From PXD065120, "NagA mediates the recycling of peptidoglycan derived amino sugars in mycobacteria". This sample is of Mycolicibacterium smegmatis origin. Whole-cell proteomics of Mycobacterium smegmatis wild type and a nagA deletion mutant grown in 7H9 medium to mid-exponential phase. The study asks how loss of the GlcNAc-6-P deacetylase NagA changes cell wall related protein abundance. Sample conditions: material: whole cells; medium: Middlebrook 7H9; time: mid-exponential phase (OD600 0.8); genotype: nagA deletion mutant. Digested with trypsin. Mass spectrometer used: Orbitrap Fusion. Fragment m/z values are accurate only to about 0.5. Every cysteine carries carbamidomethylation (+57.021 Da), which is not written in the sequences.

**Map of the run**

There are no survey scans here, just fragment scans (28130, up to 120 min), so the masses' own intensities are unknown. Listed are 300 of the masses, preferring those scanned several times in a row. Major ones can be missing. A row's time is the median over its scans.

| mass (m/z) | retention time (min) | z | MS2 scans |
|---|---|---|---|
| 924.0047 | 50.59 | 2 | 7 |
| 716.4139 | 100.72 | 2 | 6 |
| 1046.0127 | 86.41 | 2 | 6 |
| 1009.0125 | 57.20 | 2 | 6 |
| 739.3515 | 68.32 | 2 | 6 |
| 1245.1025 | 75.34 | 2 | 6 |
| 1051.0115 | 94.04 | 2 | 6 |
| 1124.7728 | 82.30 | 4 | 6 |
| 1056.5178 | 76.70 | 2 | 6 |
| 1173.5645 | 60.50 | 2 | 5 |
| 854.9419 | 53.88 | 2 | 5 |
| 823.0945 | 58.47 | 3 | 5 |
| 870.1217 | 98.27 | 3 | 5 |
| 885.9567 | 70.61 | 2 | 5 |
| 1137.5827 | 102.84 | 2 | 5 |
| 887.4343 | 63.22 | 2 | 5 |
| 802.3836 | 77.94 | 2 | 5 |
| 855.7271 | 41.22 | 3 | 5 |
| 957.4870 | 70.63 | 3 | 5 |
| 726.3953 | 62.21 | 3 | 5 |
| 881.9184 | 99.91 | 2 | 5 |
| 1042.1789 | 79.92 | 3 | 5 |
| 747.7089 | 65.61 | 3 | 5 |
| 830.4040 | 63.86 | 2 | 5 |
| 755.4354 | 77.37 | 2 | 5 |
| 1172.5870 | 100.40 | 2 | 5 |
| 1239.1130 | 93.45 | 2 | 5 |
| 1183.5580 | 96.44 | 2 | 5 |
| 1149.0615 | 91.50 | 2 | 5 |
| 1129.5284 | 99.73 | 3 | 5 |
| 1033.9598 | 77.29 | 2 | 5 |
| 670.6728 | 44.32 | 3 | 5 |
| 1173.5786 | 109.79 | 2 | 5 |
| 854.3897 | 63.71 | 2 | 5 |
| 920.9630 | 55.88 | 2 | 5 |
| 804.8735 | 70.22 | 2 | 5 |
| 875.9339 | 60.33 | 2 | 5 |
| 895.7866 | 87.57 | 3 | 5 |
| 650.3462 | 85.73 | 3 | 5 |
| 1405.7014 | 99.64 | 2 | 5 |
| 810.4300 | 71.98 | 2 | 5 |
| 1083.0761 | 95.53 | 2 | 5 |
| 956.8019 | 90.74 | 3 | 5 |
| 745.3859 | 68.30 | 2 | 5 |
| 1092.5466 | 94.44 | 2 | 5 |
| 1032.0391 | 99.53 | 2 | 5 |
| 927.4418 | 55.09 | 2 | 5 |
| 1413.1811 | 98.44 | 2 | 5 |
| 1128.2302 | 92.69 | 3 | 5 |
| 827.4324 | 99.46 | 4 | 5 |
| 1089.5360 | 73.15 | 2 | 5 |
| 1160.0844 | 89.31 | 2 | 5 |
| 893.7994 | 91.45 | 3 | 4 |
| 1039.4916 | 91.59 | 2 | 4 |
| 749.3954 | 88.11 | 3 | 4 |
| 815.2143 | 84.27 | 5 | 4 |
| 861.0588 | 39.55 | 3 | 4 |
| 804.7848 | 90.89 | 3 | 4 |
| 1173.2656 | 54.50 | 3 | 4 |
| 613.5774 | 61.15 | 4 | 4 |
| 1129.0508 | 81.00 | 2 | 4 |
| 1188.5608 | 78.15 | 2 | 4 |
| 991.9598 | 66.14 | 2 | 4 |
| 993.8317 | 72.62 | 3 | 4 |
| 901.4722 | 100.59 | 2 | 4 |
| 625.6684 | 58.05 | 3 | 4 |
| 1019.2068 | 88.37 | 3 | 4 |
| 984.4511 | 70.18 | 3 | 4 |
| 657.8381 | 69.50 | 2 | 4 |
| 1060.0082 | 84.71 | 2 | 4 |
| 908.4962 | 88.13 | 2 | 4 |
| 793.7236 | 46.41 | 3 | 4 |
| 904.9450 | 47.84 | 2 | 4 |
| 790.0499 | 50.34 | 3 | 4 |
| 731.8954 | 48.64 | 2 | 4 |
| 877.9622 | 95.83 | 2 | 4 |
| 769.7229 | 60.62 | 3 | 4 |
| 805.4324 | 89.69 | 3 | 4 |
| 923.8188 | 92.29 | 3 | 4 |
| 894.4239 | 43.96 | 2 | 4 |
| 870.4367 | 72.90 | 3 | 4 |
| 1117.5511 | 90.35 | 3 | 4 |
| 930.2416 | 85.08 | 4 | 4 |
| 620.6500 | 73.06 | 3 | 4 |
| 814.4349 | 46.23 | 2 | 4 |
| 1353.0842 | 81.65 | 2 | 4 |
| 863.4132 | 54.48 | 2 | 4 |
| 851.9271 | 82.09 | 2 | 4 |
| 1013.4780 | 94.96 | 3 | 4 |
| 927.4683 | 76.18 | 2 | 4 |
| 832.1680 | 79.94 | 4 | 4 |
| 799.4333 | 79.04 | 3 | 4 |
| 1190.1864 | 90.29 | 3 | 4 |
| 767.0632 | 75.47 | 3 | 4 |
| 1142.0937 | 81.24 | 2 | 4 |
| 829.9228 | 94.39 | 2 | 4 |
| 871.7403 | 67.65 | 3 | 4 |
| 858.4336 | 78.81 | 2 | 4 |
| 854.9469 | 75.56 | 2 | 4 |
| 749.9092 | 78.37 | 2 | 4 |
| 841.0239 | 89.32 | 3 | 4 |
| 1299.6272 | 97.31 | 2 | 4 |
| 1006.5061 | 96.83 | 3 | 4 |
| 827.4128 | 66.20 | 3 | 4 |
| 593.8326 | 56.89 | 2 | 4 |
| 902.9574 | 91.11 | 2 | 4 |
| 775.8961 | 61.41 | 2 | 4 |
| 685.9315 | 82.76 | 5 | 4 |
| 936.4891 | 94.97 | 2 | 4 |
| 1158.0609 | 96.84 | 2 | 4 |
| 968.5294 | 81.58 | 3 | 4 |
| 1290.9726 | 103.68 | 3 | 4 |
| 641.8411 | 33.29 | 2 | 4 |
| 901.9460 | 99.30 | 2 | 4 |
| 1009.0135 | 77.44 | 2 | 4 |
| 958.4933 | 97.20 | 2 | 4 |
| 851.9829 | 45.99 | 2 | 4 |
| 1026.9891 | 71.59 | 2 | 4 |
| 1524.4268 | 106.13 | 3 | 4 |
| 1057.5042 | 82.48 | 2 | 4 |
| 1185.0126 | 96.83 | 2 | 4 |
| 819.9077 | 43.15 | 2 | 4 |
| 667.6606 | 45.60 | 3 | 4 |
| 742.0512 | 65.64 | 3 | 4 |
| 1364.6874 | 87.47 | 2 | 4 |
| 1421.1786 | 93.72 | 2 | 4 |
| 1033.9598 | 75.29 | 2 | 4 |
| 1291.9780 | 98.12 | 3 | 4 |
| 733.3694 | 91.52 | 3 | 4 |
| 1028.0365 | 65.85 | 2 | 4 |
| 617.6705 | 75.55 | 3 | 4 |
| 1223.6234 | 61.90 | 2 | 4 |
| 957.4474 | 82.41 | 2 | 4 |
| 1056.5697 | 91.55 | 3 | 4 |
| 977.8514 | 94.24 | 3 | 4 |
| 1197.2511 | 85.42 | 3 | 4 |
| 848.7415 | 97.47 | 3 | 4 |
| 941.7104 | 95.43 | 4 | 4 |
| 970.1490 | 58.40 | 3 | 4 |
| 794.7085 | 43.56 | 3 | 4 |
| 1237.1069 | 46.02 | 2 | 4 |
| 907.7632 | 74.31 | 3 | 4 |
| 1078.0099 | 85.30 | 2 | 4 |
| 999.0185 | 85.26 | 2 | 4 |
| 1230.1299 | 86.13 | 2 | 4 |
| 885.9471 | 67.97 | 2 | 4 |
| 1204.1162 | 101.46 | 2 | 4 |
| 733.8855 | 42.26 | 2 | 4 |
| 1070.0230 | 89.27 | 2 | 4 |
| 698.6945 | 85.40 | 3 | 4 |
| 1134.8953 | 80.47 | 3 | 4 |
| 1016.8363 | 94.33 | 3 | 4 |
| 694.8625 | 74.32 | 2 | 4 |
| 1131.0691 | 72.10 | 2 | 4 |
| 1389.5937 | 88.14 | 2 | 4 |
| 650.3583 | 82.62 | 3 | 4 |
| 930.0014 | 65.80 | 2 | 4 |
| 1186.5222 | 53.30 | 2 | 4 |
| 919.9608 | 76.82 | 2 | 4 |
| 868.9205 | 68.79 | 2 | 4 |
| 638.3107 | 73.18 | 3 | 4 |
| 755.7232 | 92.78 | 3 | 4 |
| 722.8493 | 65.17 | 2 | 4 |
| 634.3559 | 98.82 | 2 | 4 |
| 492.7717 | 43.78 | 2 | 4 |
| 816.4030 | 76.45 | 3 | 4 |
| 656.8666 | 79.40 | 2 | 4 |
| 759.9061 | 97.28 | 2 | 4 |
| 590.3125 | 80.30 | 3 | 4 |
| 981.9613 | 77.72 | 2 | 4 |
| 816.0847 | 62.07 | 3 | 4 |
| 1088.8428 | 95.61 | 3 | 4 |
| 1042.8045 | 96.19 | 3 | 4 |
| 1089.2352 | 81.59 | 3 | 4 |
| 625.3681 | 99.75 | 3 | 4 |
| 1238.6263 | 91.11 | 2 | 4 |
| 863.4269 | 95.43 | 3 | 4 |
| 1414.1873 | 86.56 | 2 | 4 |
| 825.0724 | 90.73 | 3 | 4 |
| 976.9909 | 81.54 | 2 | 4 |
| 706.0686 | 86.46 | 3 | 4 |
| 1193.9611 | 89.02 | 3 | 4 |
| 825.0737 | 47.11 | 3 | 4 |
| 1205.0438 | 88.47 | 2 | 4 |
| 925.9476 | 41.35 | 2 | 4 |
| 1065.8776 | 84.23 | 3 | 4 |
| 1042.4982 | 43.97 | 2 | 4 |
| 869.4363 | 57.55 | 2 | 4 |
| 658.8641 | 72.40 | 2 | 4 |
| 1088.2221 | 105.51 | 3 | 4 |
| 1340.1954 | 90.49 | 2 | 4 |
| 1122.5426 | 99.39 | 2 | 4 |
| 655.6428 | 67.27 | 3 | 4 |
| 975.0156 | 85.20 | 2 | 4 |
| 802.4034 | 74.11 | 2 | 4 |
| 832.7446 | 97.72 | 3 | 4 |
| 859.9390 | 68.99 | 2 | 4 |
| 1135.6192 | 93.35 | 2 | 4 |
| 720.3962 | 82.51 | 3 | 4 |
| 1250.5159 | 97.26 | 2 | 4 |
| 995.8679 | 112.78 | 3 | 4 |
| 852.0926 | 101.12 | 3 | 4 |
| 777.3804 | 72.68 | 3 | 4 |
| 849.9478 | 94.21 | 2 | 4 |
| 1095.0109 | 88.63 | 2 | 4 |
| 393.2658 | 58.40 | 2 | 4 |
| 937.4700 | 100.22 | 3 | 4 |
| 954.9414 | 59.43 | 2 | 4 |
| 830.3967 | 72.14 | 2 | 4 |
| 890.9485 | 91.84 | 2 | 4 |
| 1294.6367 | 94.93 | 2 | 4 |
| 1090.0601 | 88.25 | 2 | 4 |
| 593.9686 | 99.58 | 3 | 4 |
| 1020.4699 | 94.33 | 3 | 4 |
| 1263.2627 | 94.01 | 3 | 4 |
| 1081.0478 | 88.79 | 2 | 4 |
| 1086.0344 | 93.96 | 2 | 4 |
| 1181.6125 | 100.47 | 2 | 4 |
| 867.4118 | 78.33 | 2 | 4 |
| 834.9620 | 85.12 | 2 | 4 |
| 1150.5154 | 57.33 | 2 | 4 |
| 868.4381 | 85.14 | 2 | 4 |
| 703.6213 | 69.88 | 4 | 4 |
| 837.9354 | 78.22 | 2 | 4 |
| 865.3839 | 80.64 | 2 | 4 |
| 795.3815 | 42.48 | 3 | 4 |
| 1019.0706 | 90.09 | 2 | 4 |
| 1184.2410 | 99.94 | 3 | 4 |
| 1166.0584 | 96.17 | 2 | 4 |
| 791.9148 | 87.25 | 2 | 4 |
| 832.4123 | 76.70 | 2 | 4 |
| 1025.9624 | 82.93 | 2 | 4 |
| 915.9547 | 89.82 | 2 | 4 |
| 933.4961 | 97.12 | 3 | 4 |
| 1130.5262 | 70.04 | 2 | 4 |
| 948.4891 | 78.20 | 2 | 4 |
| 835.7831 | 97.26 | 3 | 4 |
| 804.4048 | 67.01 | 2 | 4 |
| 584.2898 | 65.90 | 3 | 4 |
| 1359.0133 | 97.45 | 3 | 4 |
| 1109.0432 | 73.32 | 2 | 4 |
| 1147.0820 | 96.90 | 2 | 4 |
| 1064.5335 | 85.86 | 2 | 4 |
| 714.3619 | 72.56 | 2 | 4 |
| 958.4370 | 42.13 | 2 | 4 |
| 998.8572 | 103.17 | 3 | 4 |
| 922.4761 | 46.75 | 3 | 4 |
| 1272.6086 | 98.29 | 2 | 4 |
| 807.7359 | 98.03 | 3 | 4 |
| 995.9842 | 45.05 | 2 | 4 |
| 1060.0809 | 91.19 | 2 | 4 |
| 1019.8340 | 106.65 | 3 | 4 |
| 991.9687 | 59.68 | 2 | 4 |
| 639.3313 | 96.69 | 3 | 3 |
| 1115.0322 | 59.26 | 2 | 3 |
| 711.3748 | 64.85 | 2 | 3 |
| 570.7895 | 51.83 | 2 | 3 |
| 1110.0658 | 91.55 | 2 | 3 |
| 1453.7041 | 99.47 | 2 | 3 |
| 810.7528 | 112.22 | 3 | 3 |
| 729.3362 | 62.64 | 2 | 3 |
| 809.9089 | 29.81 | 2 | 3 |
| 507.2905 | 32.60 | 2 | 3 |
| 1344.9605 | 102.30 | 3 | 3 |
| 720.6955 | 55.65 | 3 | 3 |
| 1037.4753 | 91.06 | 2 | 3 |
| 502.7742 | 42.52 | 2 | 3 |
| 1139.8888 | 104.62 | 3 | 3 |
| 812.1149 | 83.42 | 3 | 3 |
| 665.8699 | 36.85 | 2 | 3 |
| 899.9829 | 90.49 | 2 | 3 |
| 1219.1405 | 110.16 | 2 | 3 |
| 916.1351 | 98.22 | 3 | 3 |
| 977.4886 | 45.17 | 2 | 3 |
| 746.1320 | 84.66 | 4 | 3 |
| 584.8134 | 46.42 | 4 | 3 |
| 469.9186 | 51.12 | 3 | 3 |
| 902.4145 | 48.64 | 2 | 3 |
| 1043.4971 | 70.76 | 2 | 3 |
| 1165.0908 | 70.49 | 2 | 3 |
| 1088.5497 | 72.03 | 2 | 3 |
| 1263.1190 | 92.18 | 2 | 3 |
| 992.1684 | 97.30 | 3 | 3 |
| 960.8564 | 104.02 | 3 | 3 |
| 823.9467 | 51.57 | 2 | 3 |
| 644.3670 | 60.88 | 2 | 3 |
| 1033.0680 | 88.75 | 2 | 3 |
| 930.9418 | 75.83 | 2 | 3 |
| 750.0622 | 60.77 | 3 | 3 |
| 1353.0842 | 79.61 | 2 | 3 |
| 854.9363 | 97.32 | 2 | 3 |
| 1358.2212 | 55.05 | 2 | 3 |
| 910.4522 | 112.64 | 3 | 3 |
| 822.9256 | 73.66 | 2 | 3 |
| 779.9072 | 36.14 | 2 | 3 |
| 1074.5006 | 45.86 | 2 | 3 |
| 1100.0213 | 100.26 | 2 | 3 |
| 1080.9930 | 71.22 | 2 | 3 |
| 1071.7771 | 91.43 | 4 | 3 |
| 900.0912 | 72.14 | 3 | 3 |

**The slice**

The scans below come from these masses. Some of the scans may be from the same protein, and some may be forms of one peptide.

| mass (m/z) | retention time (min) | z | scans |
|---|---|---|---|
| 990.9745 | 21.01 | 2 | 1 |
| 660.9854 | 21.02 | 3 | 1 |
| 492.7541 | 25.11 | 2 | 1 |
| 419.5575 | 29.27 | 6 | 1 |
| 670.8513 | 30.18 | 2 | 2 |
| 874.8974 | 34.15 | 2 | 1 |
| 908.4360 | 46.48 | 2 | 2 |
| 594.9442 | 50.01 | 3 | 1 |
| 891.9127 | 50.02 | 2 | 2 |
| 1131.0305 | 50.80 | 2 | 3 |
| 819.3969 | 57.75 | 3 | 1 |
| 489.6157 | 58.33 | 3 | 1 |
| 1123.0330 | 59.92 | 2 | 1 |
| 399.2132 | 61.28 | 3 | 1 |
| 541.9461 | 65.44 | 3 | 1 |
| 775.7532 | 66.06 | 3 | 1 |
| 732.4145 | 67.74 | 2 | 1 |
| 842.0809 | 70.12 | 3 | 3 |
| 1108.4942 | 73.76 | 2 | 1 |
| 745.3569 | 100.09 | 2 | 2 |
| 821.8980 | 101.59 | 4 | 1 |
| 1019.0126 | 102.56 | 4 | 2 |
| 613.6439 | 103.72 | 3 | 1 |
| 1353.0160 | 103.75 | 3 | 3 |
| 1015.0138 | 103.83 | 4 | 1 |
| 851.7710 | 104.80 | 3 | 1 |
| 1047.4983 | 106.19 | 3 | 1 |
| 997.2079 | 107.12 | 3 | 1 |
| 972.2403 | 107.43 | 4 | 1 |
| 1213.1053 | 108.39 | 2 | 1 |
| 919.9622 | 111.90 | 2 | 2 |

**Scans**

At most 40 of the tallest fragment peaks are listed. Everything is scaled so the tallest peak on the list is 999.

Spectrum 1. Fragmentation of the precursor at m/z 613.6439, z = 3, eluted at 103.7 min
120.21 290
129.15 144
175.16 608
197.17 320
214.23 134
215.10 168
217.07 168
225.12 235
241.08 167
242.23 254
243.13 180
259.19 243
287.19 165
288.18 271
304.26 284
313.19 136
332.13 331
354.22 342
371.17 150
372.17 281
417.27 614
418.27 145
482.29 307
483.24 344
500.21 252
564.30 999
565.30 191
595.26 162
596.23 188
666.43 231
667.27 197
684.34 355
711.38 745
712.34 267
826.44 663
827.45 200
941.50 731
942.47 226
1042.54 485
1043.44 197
Marked peaks: y1 +R = 175.16, y2 +E = 304.26, y3 +I = 417.27, y4 +F = 564.30, y5 +F = 711.38, y6 +D = 826.44, y7 +D = 941.50, y8 +T = 1042.54, b2 +QL = 242.23, b3 +E = 371.17, b4 +E = 500.21, b6 +IA = 684.34, y2-NH3 = 287.19, b2-NH3 = 225.12, b3-NH3 = 354.22, b4-H2O = 482.29, b4-NH3 = 483.24, b5-H2O = 595.26, b5-NH3 = 596.23, b6-H2O = 666.43, a2 = 214.23, Imm-F = 120.21, y3 M+1 = 418.27, y4 M+1 = 565.30, y5 M+1 = 712.34, y6 M+1 = 827.45, y7 M+1 = 942.47, y8 M+1 = 1043.44
First choice: QLEEIALTDDFFIER - confident, 99%
Source protein: Citrate synthase (gltA, A0R417)

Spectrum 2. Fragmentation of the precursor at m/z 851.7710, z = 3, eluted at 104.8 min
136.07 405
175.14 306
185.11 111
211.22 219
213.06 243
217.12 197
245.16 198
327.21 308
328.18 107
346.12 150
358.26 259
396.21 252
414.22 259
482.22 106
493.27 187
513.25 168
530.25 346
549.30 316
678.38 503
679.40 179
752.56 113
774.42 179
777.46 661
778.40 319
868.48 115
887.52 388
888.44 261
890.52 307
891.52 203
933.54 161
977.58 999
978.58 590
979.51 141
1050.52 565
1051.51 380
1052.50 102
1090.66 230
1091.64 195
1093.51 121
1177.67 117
Marked peaks: y1 +R = 175.14, y4 +NFL = 549.30, y5 +E = 678.38, y6 +V = 777.46, y7 +L = 890.52, y8 +S = 977.58, y9 +L = 1090.66, y10 +S = 1177.67, y13 2+ +PDN = 752.56, b5 = 530.25, b7 +PF = 774.42, b8 +L = 887.52, b9 +Y = 1050.52, b3-H2O = 327.21, b5-NH3 = 513.25, Imm-Y = 136.07, y5 M+1 = 679.40, y6 M+1 = 778.40, b8 M+1 = 888.44, y7 M+1 = 891.52, y8 M+1 = 978.58, b9 M+1 = 1051.51, y9 M+1 = 1091.64
First choice: KSEGQPFLYPDNSLSLVENFLR - confident, 99%
Source protein: Citrate synthase (gltA, A0R417)

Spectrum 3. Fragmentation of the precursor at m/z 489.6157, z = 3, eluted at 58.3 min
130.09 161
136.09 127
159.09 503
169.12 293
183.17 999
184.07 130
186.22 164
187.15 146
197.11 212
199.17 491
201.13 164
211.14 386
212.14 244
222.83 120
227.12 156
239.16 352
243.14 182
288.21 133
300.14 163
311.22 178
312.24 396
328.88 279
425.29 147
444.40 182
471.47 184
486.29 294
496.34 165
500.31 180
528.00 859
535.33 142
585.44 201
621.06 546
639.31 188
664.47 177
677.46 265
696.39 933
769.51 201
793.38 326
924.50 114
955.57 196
Marked peaks: y2 +LR = 288.21, y3 +R = 444.40, y3 2+ = 222.83, y5 2+ +PD = 328.88, y8 2+ +GVE = 471.47, y9 2+ +L = 528.00, y10 2+ +D = 585.44, y11 2+ +A = 621.06, y12 2+ +L = 677.46, b2 +IL = 227.12, y5-NH3 = 639.31, y8-NH3 = 924.50, b7-H2O = 664.47, a2 = 199.17
First choice: ILADLGVEPDRLR - confident, 99%
Source protein: protein-tyrosine-phosphatase (MSMEG_4309, A0R098)

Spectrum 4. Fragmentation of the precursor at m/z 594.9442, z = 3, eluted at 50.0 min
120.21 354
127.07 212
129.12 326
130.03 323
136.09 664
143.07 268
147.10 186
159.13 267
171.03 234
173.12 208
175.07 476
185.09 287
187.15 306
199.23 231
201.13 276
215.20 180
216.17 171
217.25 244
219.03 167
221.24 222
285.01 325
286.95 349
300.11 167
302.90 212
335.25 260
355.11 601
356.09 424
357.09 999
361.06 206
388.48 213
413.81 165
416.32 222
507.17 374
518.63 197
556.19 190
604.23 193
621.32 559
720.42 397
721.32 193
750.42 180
Marked peaks: y1 +K = 147.10, y3 +ST = 335.25, y5 +TA = 507.17, y6 +N = 621.32, y7 +V = 720.42, b2 +TG = 159.13, y1-H2O = 129.12, Imm-F = 120.21, Imm-Y = 136.09, y7 M+1 = 721.32
First choice: TGYTTYDGGFVNTASTK - probable, 90%
Source protein: Citrate synthase (gltA, A0R417)

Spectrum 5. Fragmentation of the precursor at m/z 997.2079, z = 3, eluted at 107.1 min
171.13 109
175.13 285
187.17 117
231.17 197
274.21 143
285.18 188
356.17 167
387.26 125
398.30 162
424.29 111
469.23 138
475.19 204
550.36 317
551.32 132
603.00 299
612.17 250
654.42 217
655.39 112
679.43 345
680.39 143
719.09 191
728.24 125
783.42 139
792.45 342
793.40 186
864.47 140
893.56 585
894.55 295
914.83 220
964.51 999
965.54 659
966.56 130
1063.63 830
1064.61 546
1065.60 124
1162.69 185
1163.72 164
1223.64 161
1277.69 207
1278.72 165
Marked peaks: y1 +R = 175.13, y2 +V = 274.21, y3 +L = 387.26, y4 +Y = 550.36, y5 +E = 679.43, y6 +I = 792.45, y7 +T = 893.56, y8 +A = 964.51, y9 +V = 1063.63, y10 +V = 1162.69, y11 +D = 1277.69, b2 +LG = 171.13, b4 +LN = 398.30, b5 +A = 469.23, b7 +GK = 654.42, b9 +PI = 864.47, b15 2+ = 728.24, b18 2+ +EED = 914.83, b15-H2O 2+ = 719.09, b16-H2O 2+ = 783.42, b13-NH3 or y22-H2O 2+ = 1223.64, y4 M+1 = 551.32, b7 M+1 = 655.39, y5 M+1 = 680.39, y6 M+1 = 793.40, y7 M+1 = 894.55, y9 M+1 = 1064.61, y10 M+1 = 1163.72, y11 M+1 = 1278.72
First choice: LGLNAGKPITSSTLTEEDVVATIEYLVR - confident, 99%
Source protein: DNA-directed RNA polymerase subunit beta (rpoB, P60281)

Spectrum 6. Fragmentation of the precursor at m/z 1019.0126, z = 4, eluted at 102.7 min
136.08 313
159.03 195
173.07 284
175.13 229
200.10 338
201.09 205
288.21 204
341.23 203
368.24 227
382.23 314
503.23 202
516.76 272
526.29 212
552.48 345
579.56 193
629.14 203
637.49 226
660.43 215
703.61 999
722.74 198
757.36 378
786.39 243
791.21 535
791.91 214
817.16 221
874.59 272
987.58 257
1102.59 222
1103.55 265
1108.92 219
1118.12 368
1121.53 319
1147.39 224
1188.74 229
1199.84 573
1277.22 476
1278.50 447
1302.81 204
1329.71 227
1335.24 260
Marked peaks: y1 +R = 175.13, y2 +I = 288.21, y11 = 1302.81, y13 2+ +PL = 757.36, y22 2+ = 1278.50, b7 2+ = 382.23, b11 = 1121.53, b14 2+ +VNA = 703.61, b25 2+ = 1329.71, b11-H2O = 1103.55, Imm-Y = 136.08
First choice: NAHPM(ox)PVLSSAVNALSAYYQDSLDPLDNKQVELSTIR - probable, 90%
Source protein: Citrate synthase (gltA, A0R417)

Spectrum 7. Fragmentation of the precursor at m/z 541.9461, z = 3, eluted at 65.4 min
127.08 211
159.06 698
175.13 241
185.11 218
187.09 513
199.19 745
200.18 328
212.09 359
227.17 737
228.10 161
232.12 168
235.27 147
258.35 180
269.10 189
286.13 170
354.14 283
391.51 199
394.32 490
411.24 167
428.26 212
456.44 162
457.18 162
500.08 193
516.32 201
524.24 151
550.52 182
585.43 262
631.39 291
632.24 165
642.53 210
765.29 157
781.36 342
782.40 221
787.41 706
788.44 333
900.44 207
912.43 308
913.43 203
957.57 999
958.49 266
Marked peaks: y1 +R = 175.13, y2 +G = 232.12, y3 2+ +H = 185.11, y4 +F = 516.32, y5 +D = 631.39, y7 +GV = 787.41, y7 2+ = 394.32, y8 +I = 900.44, y9 +G = 957.57, y12 3+ +PNI = 428.26, b2 +DA = 187.09, b3 +V = 286.13, a2 = 159.06, y7 M+1 = 788.44, y9 M+1 = 958.49
First choice: DAVGPNIGIGVDFHGR - confident, 99%
Source protein: Mandelate racemase/muconate lactonizing protein (Galactonate dehydratase) (MSMEI_6017, I7GG66)

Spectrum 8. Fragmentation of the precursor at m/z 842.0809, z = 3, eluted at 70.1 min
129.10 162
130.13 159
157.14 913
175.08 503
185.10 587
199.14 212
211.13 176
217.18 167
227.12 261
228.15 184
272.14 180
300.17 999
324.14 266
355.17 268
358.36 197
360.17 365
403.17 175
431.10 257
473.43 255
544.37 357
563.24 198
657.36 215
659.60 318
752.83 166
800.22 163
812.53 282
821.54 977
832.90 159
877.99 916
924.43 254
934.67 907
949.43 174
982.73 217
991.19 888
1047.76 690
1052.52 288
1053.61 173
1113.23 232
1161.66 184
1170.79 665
Marked peaks: y1 +R = 175.08, y5 = 563.24, y8 +NCS = 924.43, y9 +Q = 1052.52, y11 2+ +HE = 659.60, y13 2+ +AD = 752.83, y14 2+ +H = 821.54, y15 2+ +L = 877.99, y16 2+ +I = 934.67, y17 2+ +L = 991.19, y18 2+ +L = 1047.76, y19 2+ +M = 1113.23, y20 2+ +D = 1170.79, b2 +AL = 185.10, b3 +D = 300.17, b4 +M = 431.10, b5 +L = 544.37, b6 +L = 657.36, y20-H2O 2+ = 1161.66, a3 = 272.14, a4 = 403.17, a2 or y1-H2O = 157.14, y14-H2O 2+ or y21-H2O 3+ = 812.53, y9 M+1 = 1053.61
First choice: ALDMLLILHADHEQNCSTSTVR - confident, 99%
Source protein: Citrate synthase (gltA, A0R417)

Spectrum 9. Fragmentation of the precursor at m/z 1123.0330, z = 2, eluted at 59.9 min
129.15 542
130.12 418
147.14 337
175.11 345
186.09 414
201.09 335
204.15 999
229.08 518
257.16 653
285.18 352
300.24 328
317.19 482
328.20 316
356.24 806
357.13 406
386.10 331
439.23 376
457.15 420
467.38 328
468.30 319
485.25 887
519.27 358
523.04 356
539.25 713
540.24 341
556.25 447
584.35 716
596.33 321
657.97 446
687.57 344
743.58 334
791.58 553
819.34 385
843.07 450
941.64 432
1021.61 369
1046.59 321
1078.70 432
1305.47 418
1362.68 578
Marked peaks: y1 +K = 147.14, y2 +G = 204.15, y3 +L = 317.19, y5 +MA = 519.27, y8 +NGE = 819.34, y12 = 1305.47, y13 +G = 1362.68, b2 +VE = 229.08, b3 +A = 300.24, b5 +GQ = 485.25, b6 +V = 584.35, y1-H2O = 129.15, y2-H2O = 186.09, a2 = 201.09, a6 = 556.25
First choice: VEAGQVIADGPCTQNGEMALGK - confident, 99%
Source protein: DNA-directed RNA polymerase subunit beta (rpoB, P60281)

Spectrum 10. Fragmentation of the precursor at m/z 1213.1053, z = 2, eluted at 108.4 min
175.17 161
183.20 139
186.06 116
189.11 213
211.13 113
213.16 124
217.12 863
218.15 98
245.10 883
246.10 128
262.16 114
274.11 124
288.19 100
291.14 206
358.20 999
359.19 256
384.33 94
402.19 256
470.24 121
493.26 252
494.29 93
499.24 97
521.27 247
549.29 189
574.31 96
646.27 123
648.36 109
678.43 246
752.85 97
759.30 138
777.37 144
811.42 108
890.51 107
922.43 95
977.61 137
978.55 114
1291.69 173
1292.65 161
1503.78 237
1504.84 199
Relative to scan 2, the neutral mass is about 128.10 Da lighter. Shared peaks include that scan's y1, y4, y5, y6, y7 and y8. Shifted by that mass: scan 2's b5 to 402.19 (b4 here), b7 to 646.27 (b6 here), b8 to 759.30 (b7 here), b9 to 922.43 (b8 here).
Marked peaks: y1 +R = 175.17, y2 +L = 288.19, y4 +NF = 549.29, y5 +E = 678.43, y6 +V = 777.37, y7 +L = 890.51, y8 +S = 977.61, y11 +NSL = 1291.69, y13 +PD = 1503.78, b2 +SE = 217.12, b3 +G = 274.11, b4 +Q = 402.19, b5 +P = 499.24, b6 +F = 646.27, b7 +L = 759.30, b8 +Y = 922.43, a2 = 189.11, y11 M+1 = 1292.65, y13 M+1 = 1504.84
First choice: SEGQPFLYPDNSLSLVENFLR - confident, 99%
Source protein: Citrate synthase (gltA, A0R417)

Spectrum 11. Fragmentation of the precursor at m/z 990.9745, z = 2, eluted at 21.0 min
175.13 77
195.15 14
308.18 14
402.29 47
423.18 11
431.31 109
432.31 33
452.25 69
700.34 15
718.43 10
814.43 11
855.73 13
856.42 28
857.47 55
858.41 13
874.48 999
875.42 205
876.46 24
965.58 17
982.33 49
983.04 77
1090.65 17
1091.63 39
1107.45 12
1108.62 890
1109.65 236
Marked peaks: y1 +R = 175.13, y4 +AGQ = 431.31, b10-H2O = 1108.62, y4 M+1 = 432.31, b10-H2O M+1 = 1109.65
First choice: SNHGTCANQRPIVDAGQR - possible, 60%
Source protein: DNA-directed RNA polymerase subunit beta (rpoB, P60281), if the peptide is right

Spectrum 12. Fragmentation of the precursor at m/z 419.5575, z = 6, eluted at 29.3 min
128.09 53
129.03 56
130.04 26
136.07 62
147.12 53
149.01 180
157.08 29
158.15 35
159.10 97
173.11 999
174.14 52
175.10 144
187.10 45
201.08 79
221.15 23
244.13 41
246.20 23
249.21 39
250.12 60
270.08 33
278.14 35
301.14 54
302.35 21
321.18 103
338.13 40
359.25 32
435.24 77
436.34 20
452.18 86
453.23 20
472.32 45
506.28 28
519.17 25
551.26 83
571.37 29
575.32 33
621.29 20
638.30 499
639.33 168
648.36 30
Marked peaks: no ion series assigned
First choice: unknown

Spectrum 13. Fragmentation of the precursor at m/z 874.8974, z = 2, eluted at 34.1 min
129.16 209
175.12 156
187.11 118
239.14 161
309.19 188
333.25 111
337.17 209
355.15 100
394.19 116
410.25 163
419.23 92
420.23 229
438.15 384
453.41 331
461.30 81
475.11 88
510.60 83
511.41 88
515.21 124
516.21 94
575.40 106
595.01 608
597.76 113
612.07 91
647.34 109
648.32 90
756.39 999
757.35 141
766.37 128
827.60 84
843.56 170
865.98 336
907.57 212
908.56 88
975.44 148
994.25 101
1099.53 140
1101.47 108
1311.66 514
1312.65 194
Marked peaks: y1 +R = 175.12, y3 +GT = 333.25, y6 +PYY = 756.39, y9 +VED = 1099.53, y11 +PD = 1311.66, b2 +AG = 129.16, b4 +AH = 337.17, b5 +T = 438.15, y11-H2O 2+ = 647.34, y13-H2O 2+ = 766.37, b5-H2O = 420.23, b10-H2O = 975.44, a4 = 309.19, a5 = 410.25, prec-H2O 2+ = 865.98, y6 M+1 = 757.35, y11 M+1 = 1312.65
First choice: AGAHTPDVEDPYYGTR - probable, 90%
Source protein: protein-tyrosine-phosphatase (MSMEG_4309, A0R098)

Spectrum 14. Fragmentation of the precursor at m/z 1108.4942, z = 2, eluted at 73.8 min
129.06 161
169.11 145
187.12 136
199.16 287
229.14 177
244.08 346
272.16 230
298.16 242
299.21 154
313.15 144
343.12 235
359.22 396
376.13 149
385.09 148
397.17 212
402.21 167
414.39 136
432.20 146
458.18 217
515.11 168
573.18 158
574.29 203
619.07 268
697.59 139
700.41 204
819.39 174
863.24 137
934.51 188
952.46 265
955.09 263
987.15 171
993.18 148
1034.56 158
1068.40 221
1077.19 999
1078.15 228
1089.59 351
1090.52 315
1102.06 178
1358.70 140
Marked peaks: y2 +PR = 272.16, y3 +S = 359.22, y4 +V = 458.18, y5 +D = 573.18, y17 2+ = 987.15, b3 +GGE = 244.08, b4 +V = 343.12, b7-H2O = 700.41
First choice: GGEVEFVSADQVDYM(ox)DVSPR - probable, 90%
Source protein: DNA-directed RNA polymerase subunit beta (rpoB, P60281)

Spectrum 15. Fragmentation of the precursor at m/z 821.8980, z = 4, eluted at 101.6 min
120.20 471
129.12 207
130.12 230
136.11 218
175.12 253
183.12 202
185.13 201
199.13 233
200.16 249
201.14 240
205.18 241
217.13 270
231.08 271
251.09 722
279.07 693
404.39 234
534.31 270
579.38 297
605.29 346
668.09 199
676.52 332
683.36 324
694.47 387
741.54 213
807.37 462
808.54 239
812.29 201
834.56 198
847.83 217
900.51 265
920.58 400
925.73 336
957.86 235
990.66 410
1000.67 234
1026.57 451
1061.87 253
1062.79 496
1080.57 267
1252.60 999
Marked peaks: y4 = 579.38, y5 +D = 694.47, y6 +L = 807.37, y6 2+ = 404.39, y7 +L = 920.58, b2 +FG = 205.18, b7 = 812.29, y1-H2O = 129.12, y1-NH3 = 130.12, Imm-F = 120.20, Imm-Y = 136.11, y6 M+1 = 808.54
First choice: FGFSEIMM(ox)GTLEKDTTSGTDEALLDIYRK - unlikely, 35%; or FGFSEIM(ox)MGTLEKDTTSGTDEALLDIYRK - unlikely, 20%
Localization is not certain.
Source protein: DNA-directed RNA polymerase subunit beta (rpoB, P60281), if the peptide is right

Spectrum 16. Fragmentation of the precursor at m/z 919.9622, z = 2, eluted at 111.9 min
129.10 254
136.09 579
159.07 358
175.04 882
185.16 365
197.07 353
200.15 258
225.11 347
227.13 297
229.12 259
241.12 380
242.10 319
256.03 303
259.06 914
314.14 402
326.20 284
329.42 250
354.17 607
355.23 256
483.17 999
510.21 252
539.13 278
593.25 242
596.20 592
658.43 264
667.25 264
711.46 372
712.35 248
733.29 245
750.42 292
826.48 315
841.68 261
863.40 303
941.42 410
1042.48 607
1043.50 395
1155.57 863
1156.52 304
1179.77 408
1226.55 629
The same neutral mass as scan 1, at another charge, but 8 min later. Shared peaks include scan 1's y1, y5, y6, y7 and y8.
Marked peaks: y1 +R = 175.04, y5 = 711.46, y6 +D = 826.48, y7 +D = 941.42, y8 +T = 1042.48, y9 +L = 1155.57, y10 +A = 1226.55, b2-NH3 = 225.11, b3-NH3 = 354.17, b4-NH3 = 483.17, b5-NH3 = 596.20, b6-NH3 = 667.25, y8 M+1 = 1043.50, y9 M+1 = 1156.52
First choice: QLEEIALTDDFFIER - confident, 99%
Source protein: Citrate synthase (gltA, A0R417)

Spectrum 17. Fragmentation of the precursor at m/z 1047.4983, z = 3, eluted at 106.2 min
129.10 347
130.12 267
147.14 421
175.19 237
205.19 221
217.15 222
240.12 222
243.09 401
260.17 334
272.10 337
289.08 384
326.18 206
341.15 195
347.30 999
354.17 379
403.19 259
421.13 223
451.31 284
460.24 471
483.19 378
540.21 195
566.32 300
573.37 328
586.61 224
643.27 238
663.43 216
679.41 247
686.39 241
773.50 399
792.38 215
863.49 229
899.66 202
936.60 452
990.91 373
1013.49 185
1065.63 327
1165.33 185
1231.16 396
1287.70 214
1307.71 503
Marked peaks: y1 +R = 175.19, y3 +IY = 451.31, y4 +D = 566.32, y5 +L = 679.41, y6 +L = 792.38, y7 +A = 863.49, y16 2+ = 899.66, y17 3+ +E = 643.27, y21 2+ = 1165.33, b2 +FG = 205.19, b6 2+ = 341.15, b4-H2O = 421.13, b6-H2O = 663.43, a5 = 540.21
First choice: FGFSEIMMGTLEKDTTSGTDEALLDIYR - probable, 90%
Source protein: DNA-directed RNA polymerase subunit beta (rpoB, P60281)

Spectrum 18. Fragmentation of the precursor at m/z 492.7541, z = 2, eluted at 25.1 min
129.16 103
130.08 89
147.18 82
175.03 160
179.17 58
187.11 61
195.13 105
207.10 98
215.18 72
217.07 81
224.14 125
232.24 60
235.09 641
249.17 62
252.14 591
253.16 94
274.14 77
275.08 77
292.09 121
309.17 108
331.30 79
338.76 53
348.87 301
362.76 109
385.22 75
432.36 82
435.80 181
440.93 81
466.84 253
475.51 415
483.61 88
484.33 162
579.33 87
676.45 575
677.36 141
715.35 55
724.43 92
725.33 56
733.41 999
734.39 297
Marked peaks: y1 +R = 175.03, y2 +G = 232.24, y3 +V = 331.30, y4 +T = 432.36, y5 +F = 579.33, y6 +P = 676.45, y6 2+ = 338.76, y7 +G = 733.41, y8 2+ +H = 435.80, b2 +NH = 252.14, b3 +G = 309.17, y2-NH3 = 215.18, y7-H2O = 715.35, b2-NH3 = 235.09, b3-NH3 = 292.09, a2 = 224.14, prec-H2O 2+ = 483.61, y6 M+1 = 677.36, y7 M+1 = 734.39
First choice: NHGPFTVGR - confident, 99%
Source protein: L-ribulose-5-phosphate 4-epimerase (MSMEG_1714, A0QT52)

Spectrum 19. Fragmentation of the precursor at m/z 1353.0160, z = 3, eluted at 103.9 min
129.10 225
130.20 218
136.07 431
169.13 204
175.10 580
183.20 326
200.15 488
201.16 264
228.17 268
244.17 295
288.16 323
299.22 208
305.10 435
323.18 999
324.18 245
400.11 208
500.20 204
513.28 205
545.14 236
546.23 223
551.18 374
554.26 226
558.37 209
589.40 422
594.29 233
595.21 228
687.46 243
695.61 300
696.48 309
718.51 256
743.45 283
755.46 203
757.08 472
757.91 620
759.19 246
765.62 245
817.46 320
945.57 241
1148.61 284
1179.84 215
Against scan 6, the neutral mass is about 16.00 Da lighter. Recurring here: scan 6's y1, y2 and y13 2+. Shifted by that mass, divided by the ion's charge: scan 6's b14 2+ to 695.61.
Marked peaks: y1 +R = 175.10, y2 +I = 288.16, y5 +LST = 589.40, y6 +E = 718.51, y7 +V = 817.46, y8 +Q = 945.57, y13 2+ = 757.08, b3 +NAH = 323.18, b5 +PM = 551.18, b14 2+ = 695.61, b2-NH3 = 169.13, b3-H2O = 305.10, Imm-Y = 136.07
First choice: NAHPMPVLSSAVNALSAYYQDSLDPLDNKQVELSTIR - probable, 90%
Source protein: Citrate synthase (gltA, A0R417)

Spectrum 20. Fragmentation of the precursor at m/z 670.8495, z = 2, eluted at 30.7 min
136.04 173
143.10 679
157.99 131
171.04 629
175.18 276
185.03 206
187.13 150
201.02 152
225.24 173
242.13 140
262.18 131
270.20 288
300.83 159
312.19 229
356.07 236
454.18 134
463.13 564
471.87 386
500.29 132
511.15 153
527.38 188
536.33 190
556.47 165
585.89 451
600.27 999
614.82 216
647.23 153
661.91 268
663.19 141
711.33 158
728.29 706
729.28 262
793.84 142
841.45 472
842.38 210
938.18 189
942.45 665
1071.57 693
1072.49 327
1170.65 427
Marked peaks: y1 +R = 175.18, y2 +S = 262.18, y4 +SN = 463.13, y5 +H = 600.27, y6 +Q = 728.29, y7 +L = 841.45, y8 +T = 942.45, y8 2+ = 471.87, y9 +E = 1071.57, y9 2+ = 536.33, y10 +V = 1170.65, y10 2+ = 585.89, b2 +GI = 171.04, b3 +V = 270.20, b5 +ET = 500.29, y1-NH3 = 157.99, y6-NH3 = 711.33, y9-H2O 2+ = 527.38, a2 = 143.10, a3 = 242.13, prec-H2O 2+ = 661.91, y6 M+1 = 729.28, y7 M+1 = 842.38, y9 M+1 = 1072.49
First choice: GIVETLQHSNSR - confident, 99%
Source protein: L-ribulose-5-phosphate 4-epimerase (MSMEG_1714, A0QT52)

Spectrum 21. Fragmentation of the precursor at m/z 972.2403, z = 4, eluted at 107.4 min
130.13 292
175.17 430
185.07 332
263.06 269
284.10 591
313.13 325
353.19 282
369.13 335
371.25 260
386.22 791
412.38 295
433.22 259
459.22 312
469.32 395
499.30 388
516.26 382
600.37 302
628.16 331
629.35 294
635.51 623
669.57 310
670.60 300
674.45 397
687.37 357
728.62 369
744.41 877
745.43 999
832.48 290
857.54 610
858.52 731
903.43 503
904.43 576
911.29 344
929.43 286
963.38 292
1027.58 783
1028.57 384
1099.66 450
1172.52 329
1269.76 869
Marked peaks: y1 +R = 175.17, y3 +PN = 386.22, y4 +L = 499.30, y5 +T = 600.37, y6 +S = 687.37, y7 +G = 744.41, y8 +L = 857.54, y10 +GL = 1027.58, b4 = 469.32, b6 +LY = 745.43, b7 +S = 832.48, b8 +A = 903.43, y10 M+1 = 1028.57
First choice: LPEELYSAPADSTVATPVFDGAQEGELAGLLGSTLPNR - probable, 90%
Source protein: DNA-directed RNA polymerase subunit beta (rpoB, P60281)

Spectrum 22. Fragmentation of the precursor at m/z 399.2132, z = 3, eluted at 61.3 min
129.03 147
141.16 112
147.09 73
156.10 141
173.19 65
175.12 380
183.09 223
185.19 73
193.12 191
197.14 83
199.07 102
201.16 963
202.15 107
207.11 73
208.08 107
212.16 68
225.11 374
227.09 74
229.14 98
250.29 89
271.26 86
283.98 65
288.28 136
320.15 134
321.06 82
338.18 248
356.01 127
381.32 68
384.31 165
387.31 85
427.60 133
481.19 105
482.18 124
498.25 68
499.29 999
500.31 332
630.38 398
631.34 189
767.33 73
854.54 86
Marked peaks: y1 +R = 175.12, y2 +L = 288.28, y4 +PN = 499.29, y4 2+ = 250.29, y5 +M = 630.38, y6 +H = 767.33, y7 +S = 854.54, y7 2+ = 427.60, b2 +DL = 229.14, b5 2+ +LSH = 283.98, y2-NH3 = 271.26, b2-NH3 = 212.16, a2 = 201.16, y6 2+ or y3-H2O = 384.31, y4 M+1 = 500.31, y5 M+1 = 631.34
First choice: DLLSHMPNLR - confident, 99%
Source protein: Two component transcriptional regulatory protein devr (MSMEG_5244, A0R2V2)

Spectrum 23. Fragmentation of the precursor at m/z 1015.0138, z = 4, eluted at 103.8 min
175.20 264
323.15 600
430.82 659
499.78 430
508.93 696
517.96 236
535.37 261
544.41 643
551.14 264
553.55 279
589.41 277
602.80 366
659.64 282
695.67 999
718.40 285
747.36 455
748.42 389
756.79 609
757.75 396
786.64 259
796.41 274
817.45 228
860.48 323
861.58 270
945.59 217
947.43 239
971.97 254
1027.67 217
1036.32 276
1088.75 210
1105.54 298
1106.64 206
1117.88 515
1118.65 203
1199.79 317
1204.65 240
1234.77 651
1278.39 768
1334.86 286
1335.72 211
Same neutral mass as scan 19, at another charge and at about the same time. Shared peaks include that scan's b3, b5, b14 2+, y1, y5, y6, y7 and y8.
Marked peaks: y1 +R = 175.20, y5 = 589.41, y6 +E = 718.40, y7 +V = 817.45, y8 +Q = 945.59, y17 2+ = 971.97, y18 2+ +Q = 1036.32, y19 2+ +Y = 1117.88, y21 2+ +AY = 1234.77, y22 2+ +S = 1278.39, y23 2+ +L = 1334.86, b3 +NAH = 323.15, b5 +PM = 551.14, b7 +PV = 747.36, b8 +L = 860.48, b8 2+ = 430.82, b9 +S = 947.43, b10 2+ +S = 517.96, b11 +A = 1105.54, b11 2+ = 553.55, b12 +V = 1204.65, b12 2+ = 602.80, b14 2+ +NA = 695.67, b11 M+1 = 1106.64
First choice: NAHPMPVLSSAVNALSAYYQDSLDPLDNKQVELSTIR - confident, 99%
Source protein: Citrate synthase (gltA, A0R417)

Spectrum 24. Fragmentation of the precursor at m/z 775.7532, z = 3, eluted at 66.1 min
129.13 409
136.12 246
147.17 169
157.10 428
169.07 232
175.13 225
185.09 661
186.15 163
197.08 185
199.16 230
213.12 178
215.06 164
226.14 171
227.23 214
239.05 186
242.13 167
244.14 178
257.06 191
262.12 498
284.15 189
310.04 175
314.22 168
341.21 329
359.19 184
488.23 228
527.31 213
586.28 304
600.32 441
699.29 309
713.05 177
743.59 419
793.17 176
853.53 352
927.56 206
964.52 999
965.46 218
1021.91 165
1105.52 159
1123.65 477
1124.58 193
Marked peaks: y1 +K = 147.17, y5 = 600.32, y6 +V = 699.29, y8 +LD = 927.56, y10 +PV = 1123.65, y13 2+ +PQH = 743.59, y14 2+ +V = 793.17, y19 2+ = 1021.91, b2 +SP = 185.09, b3 +V = 284.15, b4 +G = 341.21, y1-H2O = 129.13, a2 = 157.10, y10 M+1 = 1124.58
First choice: SPVGSDVVVPQHPVLDVPVEQK - probable, 90%
Source protein: Choline/carnitine/betaine transporter (MSMEI_1843, I7F9R6)

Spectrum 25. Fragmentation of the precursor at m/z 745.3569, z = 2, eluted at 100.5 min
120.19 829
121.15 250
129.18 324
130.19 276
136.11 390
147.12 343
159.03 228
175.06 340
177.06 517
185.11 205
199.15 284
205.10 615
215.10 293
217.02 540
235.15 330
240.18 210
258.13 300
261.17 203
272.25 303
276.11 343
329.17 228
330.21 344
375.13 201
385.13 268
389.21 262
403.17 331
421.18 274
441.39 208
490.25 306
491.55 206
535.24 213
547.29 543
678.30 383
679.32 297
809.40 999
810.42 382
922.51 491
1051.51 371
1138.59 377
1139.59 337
Marked peaks: y1 +K = 147.12, y2 +E = 276.11, y3 +L = 389.21, y4 +T = 490.25, y5 +G = 547.29, y6 +M = 678.30, y7 +M = 809.40, y8 +I = 922.51, y9 +E = 1051.51, y10 +S = 1138.59, b2 +FG = 205.10, y1-H2O = 129.18, b4-H2O = 421.18, a2 = 177.06, y7 M+1 = 810.42, y10 M+1 = 1139.59
First choice: FGFSEIMMGTLEK - confident, 99%
Source protein: DNA-directed RNA polymerase subunit beta (rpoB, P60281)

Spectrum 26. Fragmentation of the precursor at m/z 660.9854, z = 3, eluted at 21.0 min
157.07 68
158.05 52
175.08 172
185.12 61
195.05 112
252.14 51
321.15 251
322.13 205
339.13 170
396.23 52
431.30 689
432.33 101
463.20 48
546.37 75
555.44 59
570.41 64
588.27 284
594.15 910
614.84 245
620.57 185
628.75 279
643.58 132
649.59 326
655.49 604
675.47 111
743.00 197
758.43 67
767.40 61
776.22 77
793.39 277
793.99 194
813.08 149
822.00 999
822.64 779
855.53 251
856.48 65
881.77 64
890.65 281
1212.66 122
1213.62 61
Marked peaks: y1 +R = 175.08, y4 +AGQ = 431.30, y5 +D = 546.37, y7 +IV = 758.43, y8 +P = 855.53, y10 2+ +QR = 570.41, y13 2+ +CAN = 743.00, y14 2+ +T = 793.39, y15 2+ +G = 822.00, y16 2+ +H = 890.65, y16 3+ = 594.15, b3 +SNH = 339.13, b4 +G = 396.23, b14 2+ = 776.22, y1-H2O = 157.07, y15-H2O 2+ = 813.08, b2-NH3 = 185.12, b3-H2O = 321.15, y4 M+1 = 432.33, y8 M+1 = 856.48
First choice: SNHGTCANQRPIVDAGQR - confident, 99%
Source protein: DNA-directed RNA polymerase subunit beta (rpoB, P60281)

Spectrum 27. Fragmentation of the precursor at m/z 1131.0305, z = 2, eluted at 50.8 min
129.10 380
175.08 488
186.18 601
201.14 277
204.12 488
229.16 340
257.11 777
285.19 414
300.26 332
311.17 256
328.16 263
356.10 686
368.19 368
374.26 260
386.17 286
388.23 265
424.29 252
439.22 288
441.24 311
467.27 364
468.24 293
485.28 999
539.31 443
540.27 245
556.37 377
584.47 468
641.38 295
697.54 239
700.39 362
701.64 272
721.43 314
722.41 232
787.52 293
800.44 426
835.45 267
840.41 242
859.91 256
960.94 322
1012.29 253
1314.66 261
Relative to scan 9, the neutral mass is about 16.00 Da heavier. Recurring here: scan 9's b2, b3, b5, b6 and y2. Moved by the same mass: scan 9's y8 to 835.45.
Marked peaks: y2 +GK = 204.12, y4 +AL = 388.23, y7 +GEM(ox) = 721.43, y8 +N = 835.45, b2 +VE = 229.16, b3 +A = 300.26, b5 +GQ = 485.28, b6 +V = 584.47, b7 +I = 697.54, y1-H2O = 129.10, y2-H2O = 186.18, b5-H2O = 467.27, a2 = 201.14, a6 = 556.37
First choice: VEAGQVIADGPCTQNGEM(ox)ALGK - probable, 90%
Source protein: DNA-directed RNA polymerase subunit beta (rpoB, P60281)

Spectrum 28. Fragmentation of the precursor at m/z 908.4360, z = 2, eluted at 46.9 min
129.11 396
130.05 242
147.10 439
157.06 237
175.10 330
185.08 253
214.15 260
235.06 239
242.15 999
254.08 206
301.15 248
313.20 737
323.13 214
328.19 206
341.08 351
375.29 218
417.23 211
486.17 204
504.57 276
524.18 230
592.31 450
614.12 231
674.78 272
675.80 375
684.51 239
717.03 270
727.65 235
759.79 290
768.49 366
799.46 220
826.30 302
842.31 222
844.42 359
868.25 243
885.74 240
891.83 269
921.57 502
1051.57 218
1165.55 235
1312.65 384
Marked peaks: y1 +K = 147.10, y5 = 592.31, y8 +TID = 921.57, y10 +DE = 1165.55, y11 +F = 1312.65, b2 +SP = 185.08, b3 +G = 242.15, b4 +V = 341.08, y1-H2O = 129.11, b4-H2O = 323.13, b5-H2O = 486.17, a2 = 157.06, a3 = 214.15, a4 = 313.20
First choice: SPGVYFDETIDKSTEK - confident, 99%
Source protein: DNA-directed RNA polymerase subunit beta (rpoB, P60281)

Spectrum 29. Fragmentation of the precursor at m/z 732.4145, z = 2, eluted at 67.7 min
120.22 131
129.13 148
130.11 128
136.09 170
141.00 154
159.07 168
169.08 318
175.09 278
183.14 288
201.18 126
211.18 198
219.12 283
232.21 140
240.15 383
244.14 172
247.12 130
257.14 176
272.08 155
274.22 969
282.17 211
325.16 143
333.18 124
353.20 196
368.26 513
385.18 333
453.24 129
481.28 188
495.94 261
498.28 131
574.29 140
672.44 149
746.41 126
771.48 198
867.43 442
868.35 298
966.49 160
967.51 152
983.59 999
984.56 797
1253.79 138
Marked peaks: y1 +R = 175.09, y2 +V = 274.22, y6 = 672.44, y7 +V = 771.48, y9 +PD = 983.59, y12 +AAQ = 1253.79, b2 +IP = 211.18, b3 +A = 282.17, b4 +A = 353.20, b5 +Q = 481.28, y2-NH3 = 257.14, y9-NH3 = 966.49, a2 = 183.14, a4 = 325.16, a5 = 453.24, y9 M+1 = 984.56
First choice: IPAAQPDVAVLDVR - confident, 99%
Source protein: Two component transcriptional regulatory protein devr (MSMEG_5244, A0R2V2)

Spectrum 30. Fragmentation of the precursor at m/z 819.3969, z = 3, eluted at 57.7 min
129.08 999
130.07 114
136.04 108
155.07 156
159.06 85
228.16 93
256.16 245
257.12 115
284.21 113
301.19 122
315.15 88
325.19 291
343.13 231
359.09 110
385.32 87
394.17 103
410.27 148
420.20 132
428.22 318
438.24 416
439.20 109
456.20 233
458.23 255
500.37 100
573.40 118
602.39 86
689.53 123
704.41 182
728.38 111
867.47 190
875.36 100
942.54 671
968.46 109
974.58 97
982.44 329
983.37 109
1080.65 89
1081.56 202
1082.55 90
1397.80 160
Against scan 14, the neutral mass is about 240.20 Da heavier. Recurring here: scan 14's y3, y4 and y5.
Marked peaks: y3 +SPR = 359.09, y4 +V = 458.23, y5 +D = 573.40, y6 +M = 704.41, y7 +Y = 867.47, y8 +D = 982.44, y9 +V = 1081.56, b2 2+ +KK = 129.08, b5 +GGE = 500.37, b7 +VE = 728.38, b8 +F = 875.36, b8 2+ = 438.24, b9 +V = 974.58, b17 2+ = 942.54, y12-H2O 2+ = 689.53, Imm-Y = 136.04, y8 M+1 = 983.37, y9 M+1 = 1082.55
First choice: KKGGEVEFVSADQVDYMDVSPR - confident, 99%
Source protein: DNA-directed RNA polymerase subunit beta (rpoB, P60281)

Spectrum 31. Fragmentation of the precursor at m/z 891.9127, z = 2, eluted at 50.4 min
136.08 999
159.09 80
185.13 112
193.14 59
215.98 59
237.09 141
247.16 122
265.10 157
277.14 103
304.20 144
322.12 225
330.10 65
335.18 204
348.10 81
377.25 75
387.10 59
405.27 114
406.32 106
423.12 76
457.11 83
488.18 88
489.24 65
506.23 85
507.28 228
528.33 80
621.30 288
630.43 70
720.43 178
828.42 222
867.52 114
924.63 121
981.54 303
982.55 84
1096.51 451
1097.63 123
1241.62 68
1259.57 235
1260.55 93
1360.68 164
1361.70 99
Same neutral mass as scan 4, in a different charge state and at about the same time. Recurring here: that scan's b2, y3, y5, y6 and y7.
Marked peaks: y3 +STK = 335.18, y5 +TA = 507.28, y6 +N = 621.30, y7 +V = 720.43, y8 +F = 867.52, y9 +G = 924.63, y10 +G = 981.54, y11 +D = 1096.51, y12 +Y = 1259.57, y12 2+ = 630.43, y13 +T = 1360.68, b2 +TG = 159.09, b3 +Y = 322.12, b4 +T = 423.12, y12-H2O = 1241.62, b3-H2O = 304.20, b4-H2O = 405.27, b5-H2O = 506.23, Imm-Y = 136.08, y10 M+1 = 982.55, y11 M+1 = 1097.63, y12 M+1 = 1260.55, y13 M+1 = 1361.70
First choice: TGYTTYDGGFVNTASTK - confident, 99%
Source protein: Citrate synthase (gltA, A0R417)

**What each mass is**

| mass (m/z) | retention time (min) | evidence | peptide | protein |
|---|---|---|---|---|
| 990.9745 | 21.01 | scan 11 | SNHGTCANQRPIVDAGQR (uncertain) | rpoB, if the peptide is right |
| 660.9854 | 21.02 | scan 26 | SNHGTCANQRPIVDAGQR | rpoB |
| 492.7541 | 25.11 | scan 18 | NHGPFTVGR | L-ribulose-5-phosphate 4-epimerase (A0QT52) |
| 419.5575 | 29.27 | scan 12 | not assigned | - |
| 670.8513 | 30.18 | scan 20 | GIVETLQHSNSR | L-ribulose-5-phosphate 4-epimerase (A0QT52) |
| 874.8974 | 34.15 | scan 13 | AGAHTPDVEDPYYGTR | protein-tyrosine-phosphatase (A0R098) |
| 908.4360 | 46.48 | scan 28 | SPGVYFDETIDKSTEK | rpoB |
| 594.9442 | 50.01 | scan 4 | TGYTTYDGGFVNTASTK | gltA |
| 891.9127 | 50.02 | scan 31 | TGYTTYDGGFVNTASTK | gltA |
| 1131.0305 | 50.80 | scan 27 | VEAGQVIADGPCTQNGEM(ox)ALGK | rpoB |
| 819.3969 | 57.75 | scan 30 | KKGGEVEFVSADQVDYMDVSPR | rpoB |
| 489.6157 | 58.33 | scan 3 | ILADLGVEPDRLR | protein-tyrosine-phosphatase (A0R098) |
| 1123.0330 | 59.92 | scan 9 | VEAGQVIADGPCTQNGEMALGK | rpoB |
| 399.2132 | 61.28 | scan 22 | DLLSHMPNLR | Two component transcriptional regulatory protein devr (A0R2V2) |
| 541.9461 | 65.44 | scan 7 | DAVGPNIGIGVDFHGR | Mandelate racemase/muconate lactonizing protein (Galactonate dehydratase) (I7GG66) |
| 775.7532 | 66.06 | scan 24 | SPVGSDVVVPQHPVLDVPVEQK | Choline/carnitine/betaine transporter (I7F9R6) |
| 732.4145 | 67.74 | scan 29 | IPAAQPDVAVLDVR | Two component transcriptional regulatory protein devr (A0R2V2) |
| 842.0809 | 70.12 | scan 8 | ALDMLLILHADHEQNCSTSTVR | gltA |
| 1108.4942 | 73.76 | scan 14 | GGEVEFVSADQVDYM(ox)DVSPR | rpoB |
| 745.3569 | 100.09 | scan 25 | FGFSEIMMGTLEK | rpoB |
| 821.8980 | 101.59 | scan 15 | FGFSEIMM(ox)GTLEKDTTSGTDEALLDIYRK (only a guess) | rpoB, if the peptide is right |
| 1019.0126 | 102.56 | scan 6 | NAHPM(ox)PVLSSAVNALSAYYQDSLDPLDNKQVELSTIR | gltA |
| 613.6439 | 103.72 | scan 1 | QLEEIALTDDFFIER | gltA |
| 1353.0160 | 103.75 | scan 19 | NAHPMPVLSSAVNALSAYYQDSLDPLDNKQVELSTIR | gltA |
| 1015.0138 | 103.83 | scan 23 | NAHPMPVLSSAVNALSAYYQDSLDPLDNKQVELSTIR | gltA |
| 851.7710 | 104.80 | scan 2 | KSEGQPFLYPDNSLSLVENFLR | gltA |
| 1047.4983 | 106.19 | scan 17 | FGFSEIMMGTLEKDTTSGTDEALLDIYR | rpoB |
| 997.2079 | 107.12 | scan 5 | LGLNAGKPITSSTLTEEDVVATIEYLVR | rpoB |
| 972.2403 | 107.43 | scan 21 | LPEELYSAPADSTVATPVFDGAQEGELAGLLGSTLPNR | rpoB |
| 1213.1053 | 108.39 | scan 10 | SEGQPFLYPDNSLSLVENFLR | gltA |
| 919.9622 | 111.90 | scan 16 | QLEEIALTDDFFIER | gltA |

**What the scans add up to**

- Scans 1, 2, 4, 6, 8, 10, 16, 19, 23 and 31: 6 peptides of Citrate synthase (gltA, A0R417). These scans cover residues 44-60, 134-170, 185-206, 225-246 and 349-363 of its 434 residues.
- Scans 3 and 13: 2 peptides of protein-tyrosine-phosphatase (MSMEG_4309, A0R098). These scans cover residues 95-107 and 116-131 of its 163 residues.
- Scans 5, 9, 14, 17, 21, 25, 26, 27, 28 and 30: 9 peptides of DNA-directed RNA polymerase subunit beta (rpoB, P60281). These scans cover residues 173-188, 243-270, 311-338, 554-575, 669-708 and 950-987 of its 1169 residues. Scans 11 and 15 may belong here too.
- Scans 18 and 20: 2 peptides of L-ribulose-5-phosphate 4-epimerase (MSMEG_1714, A0QT52). These scans cover residues 150-161 and 167-175 of its 231 residues.
- Scans 22 and 29: 2 peptides of Two component transcriptional regulatory protein devr (MSMEG_5244, A0R2V2). These scans cover residues 43-56 and 68-77 of its 211 residues.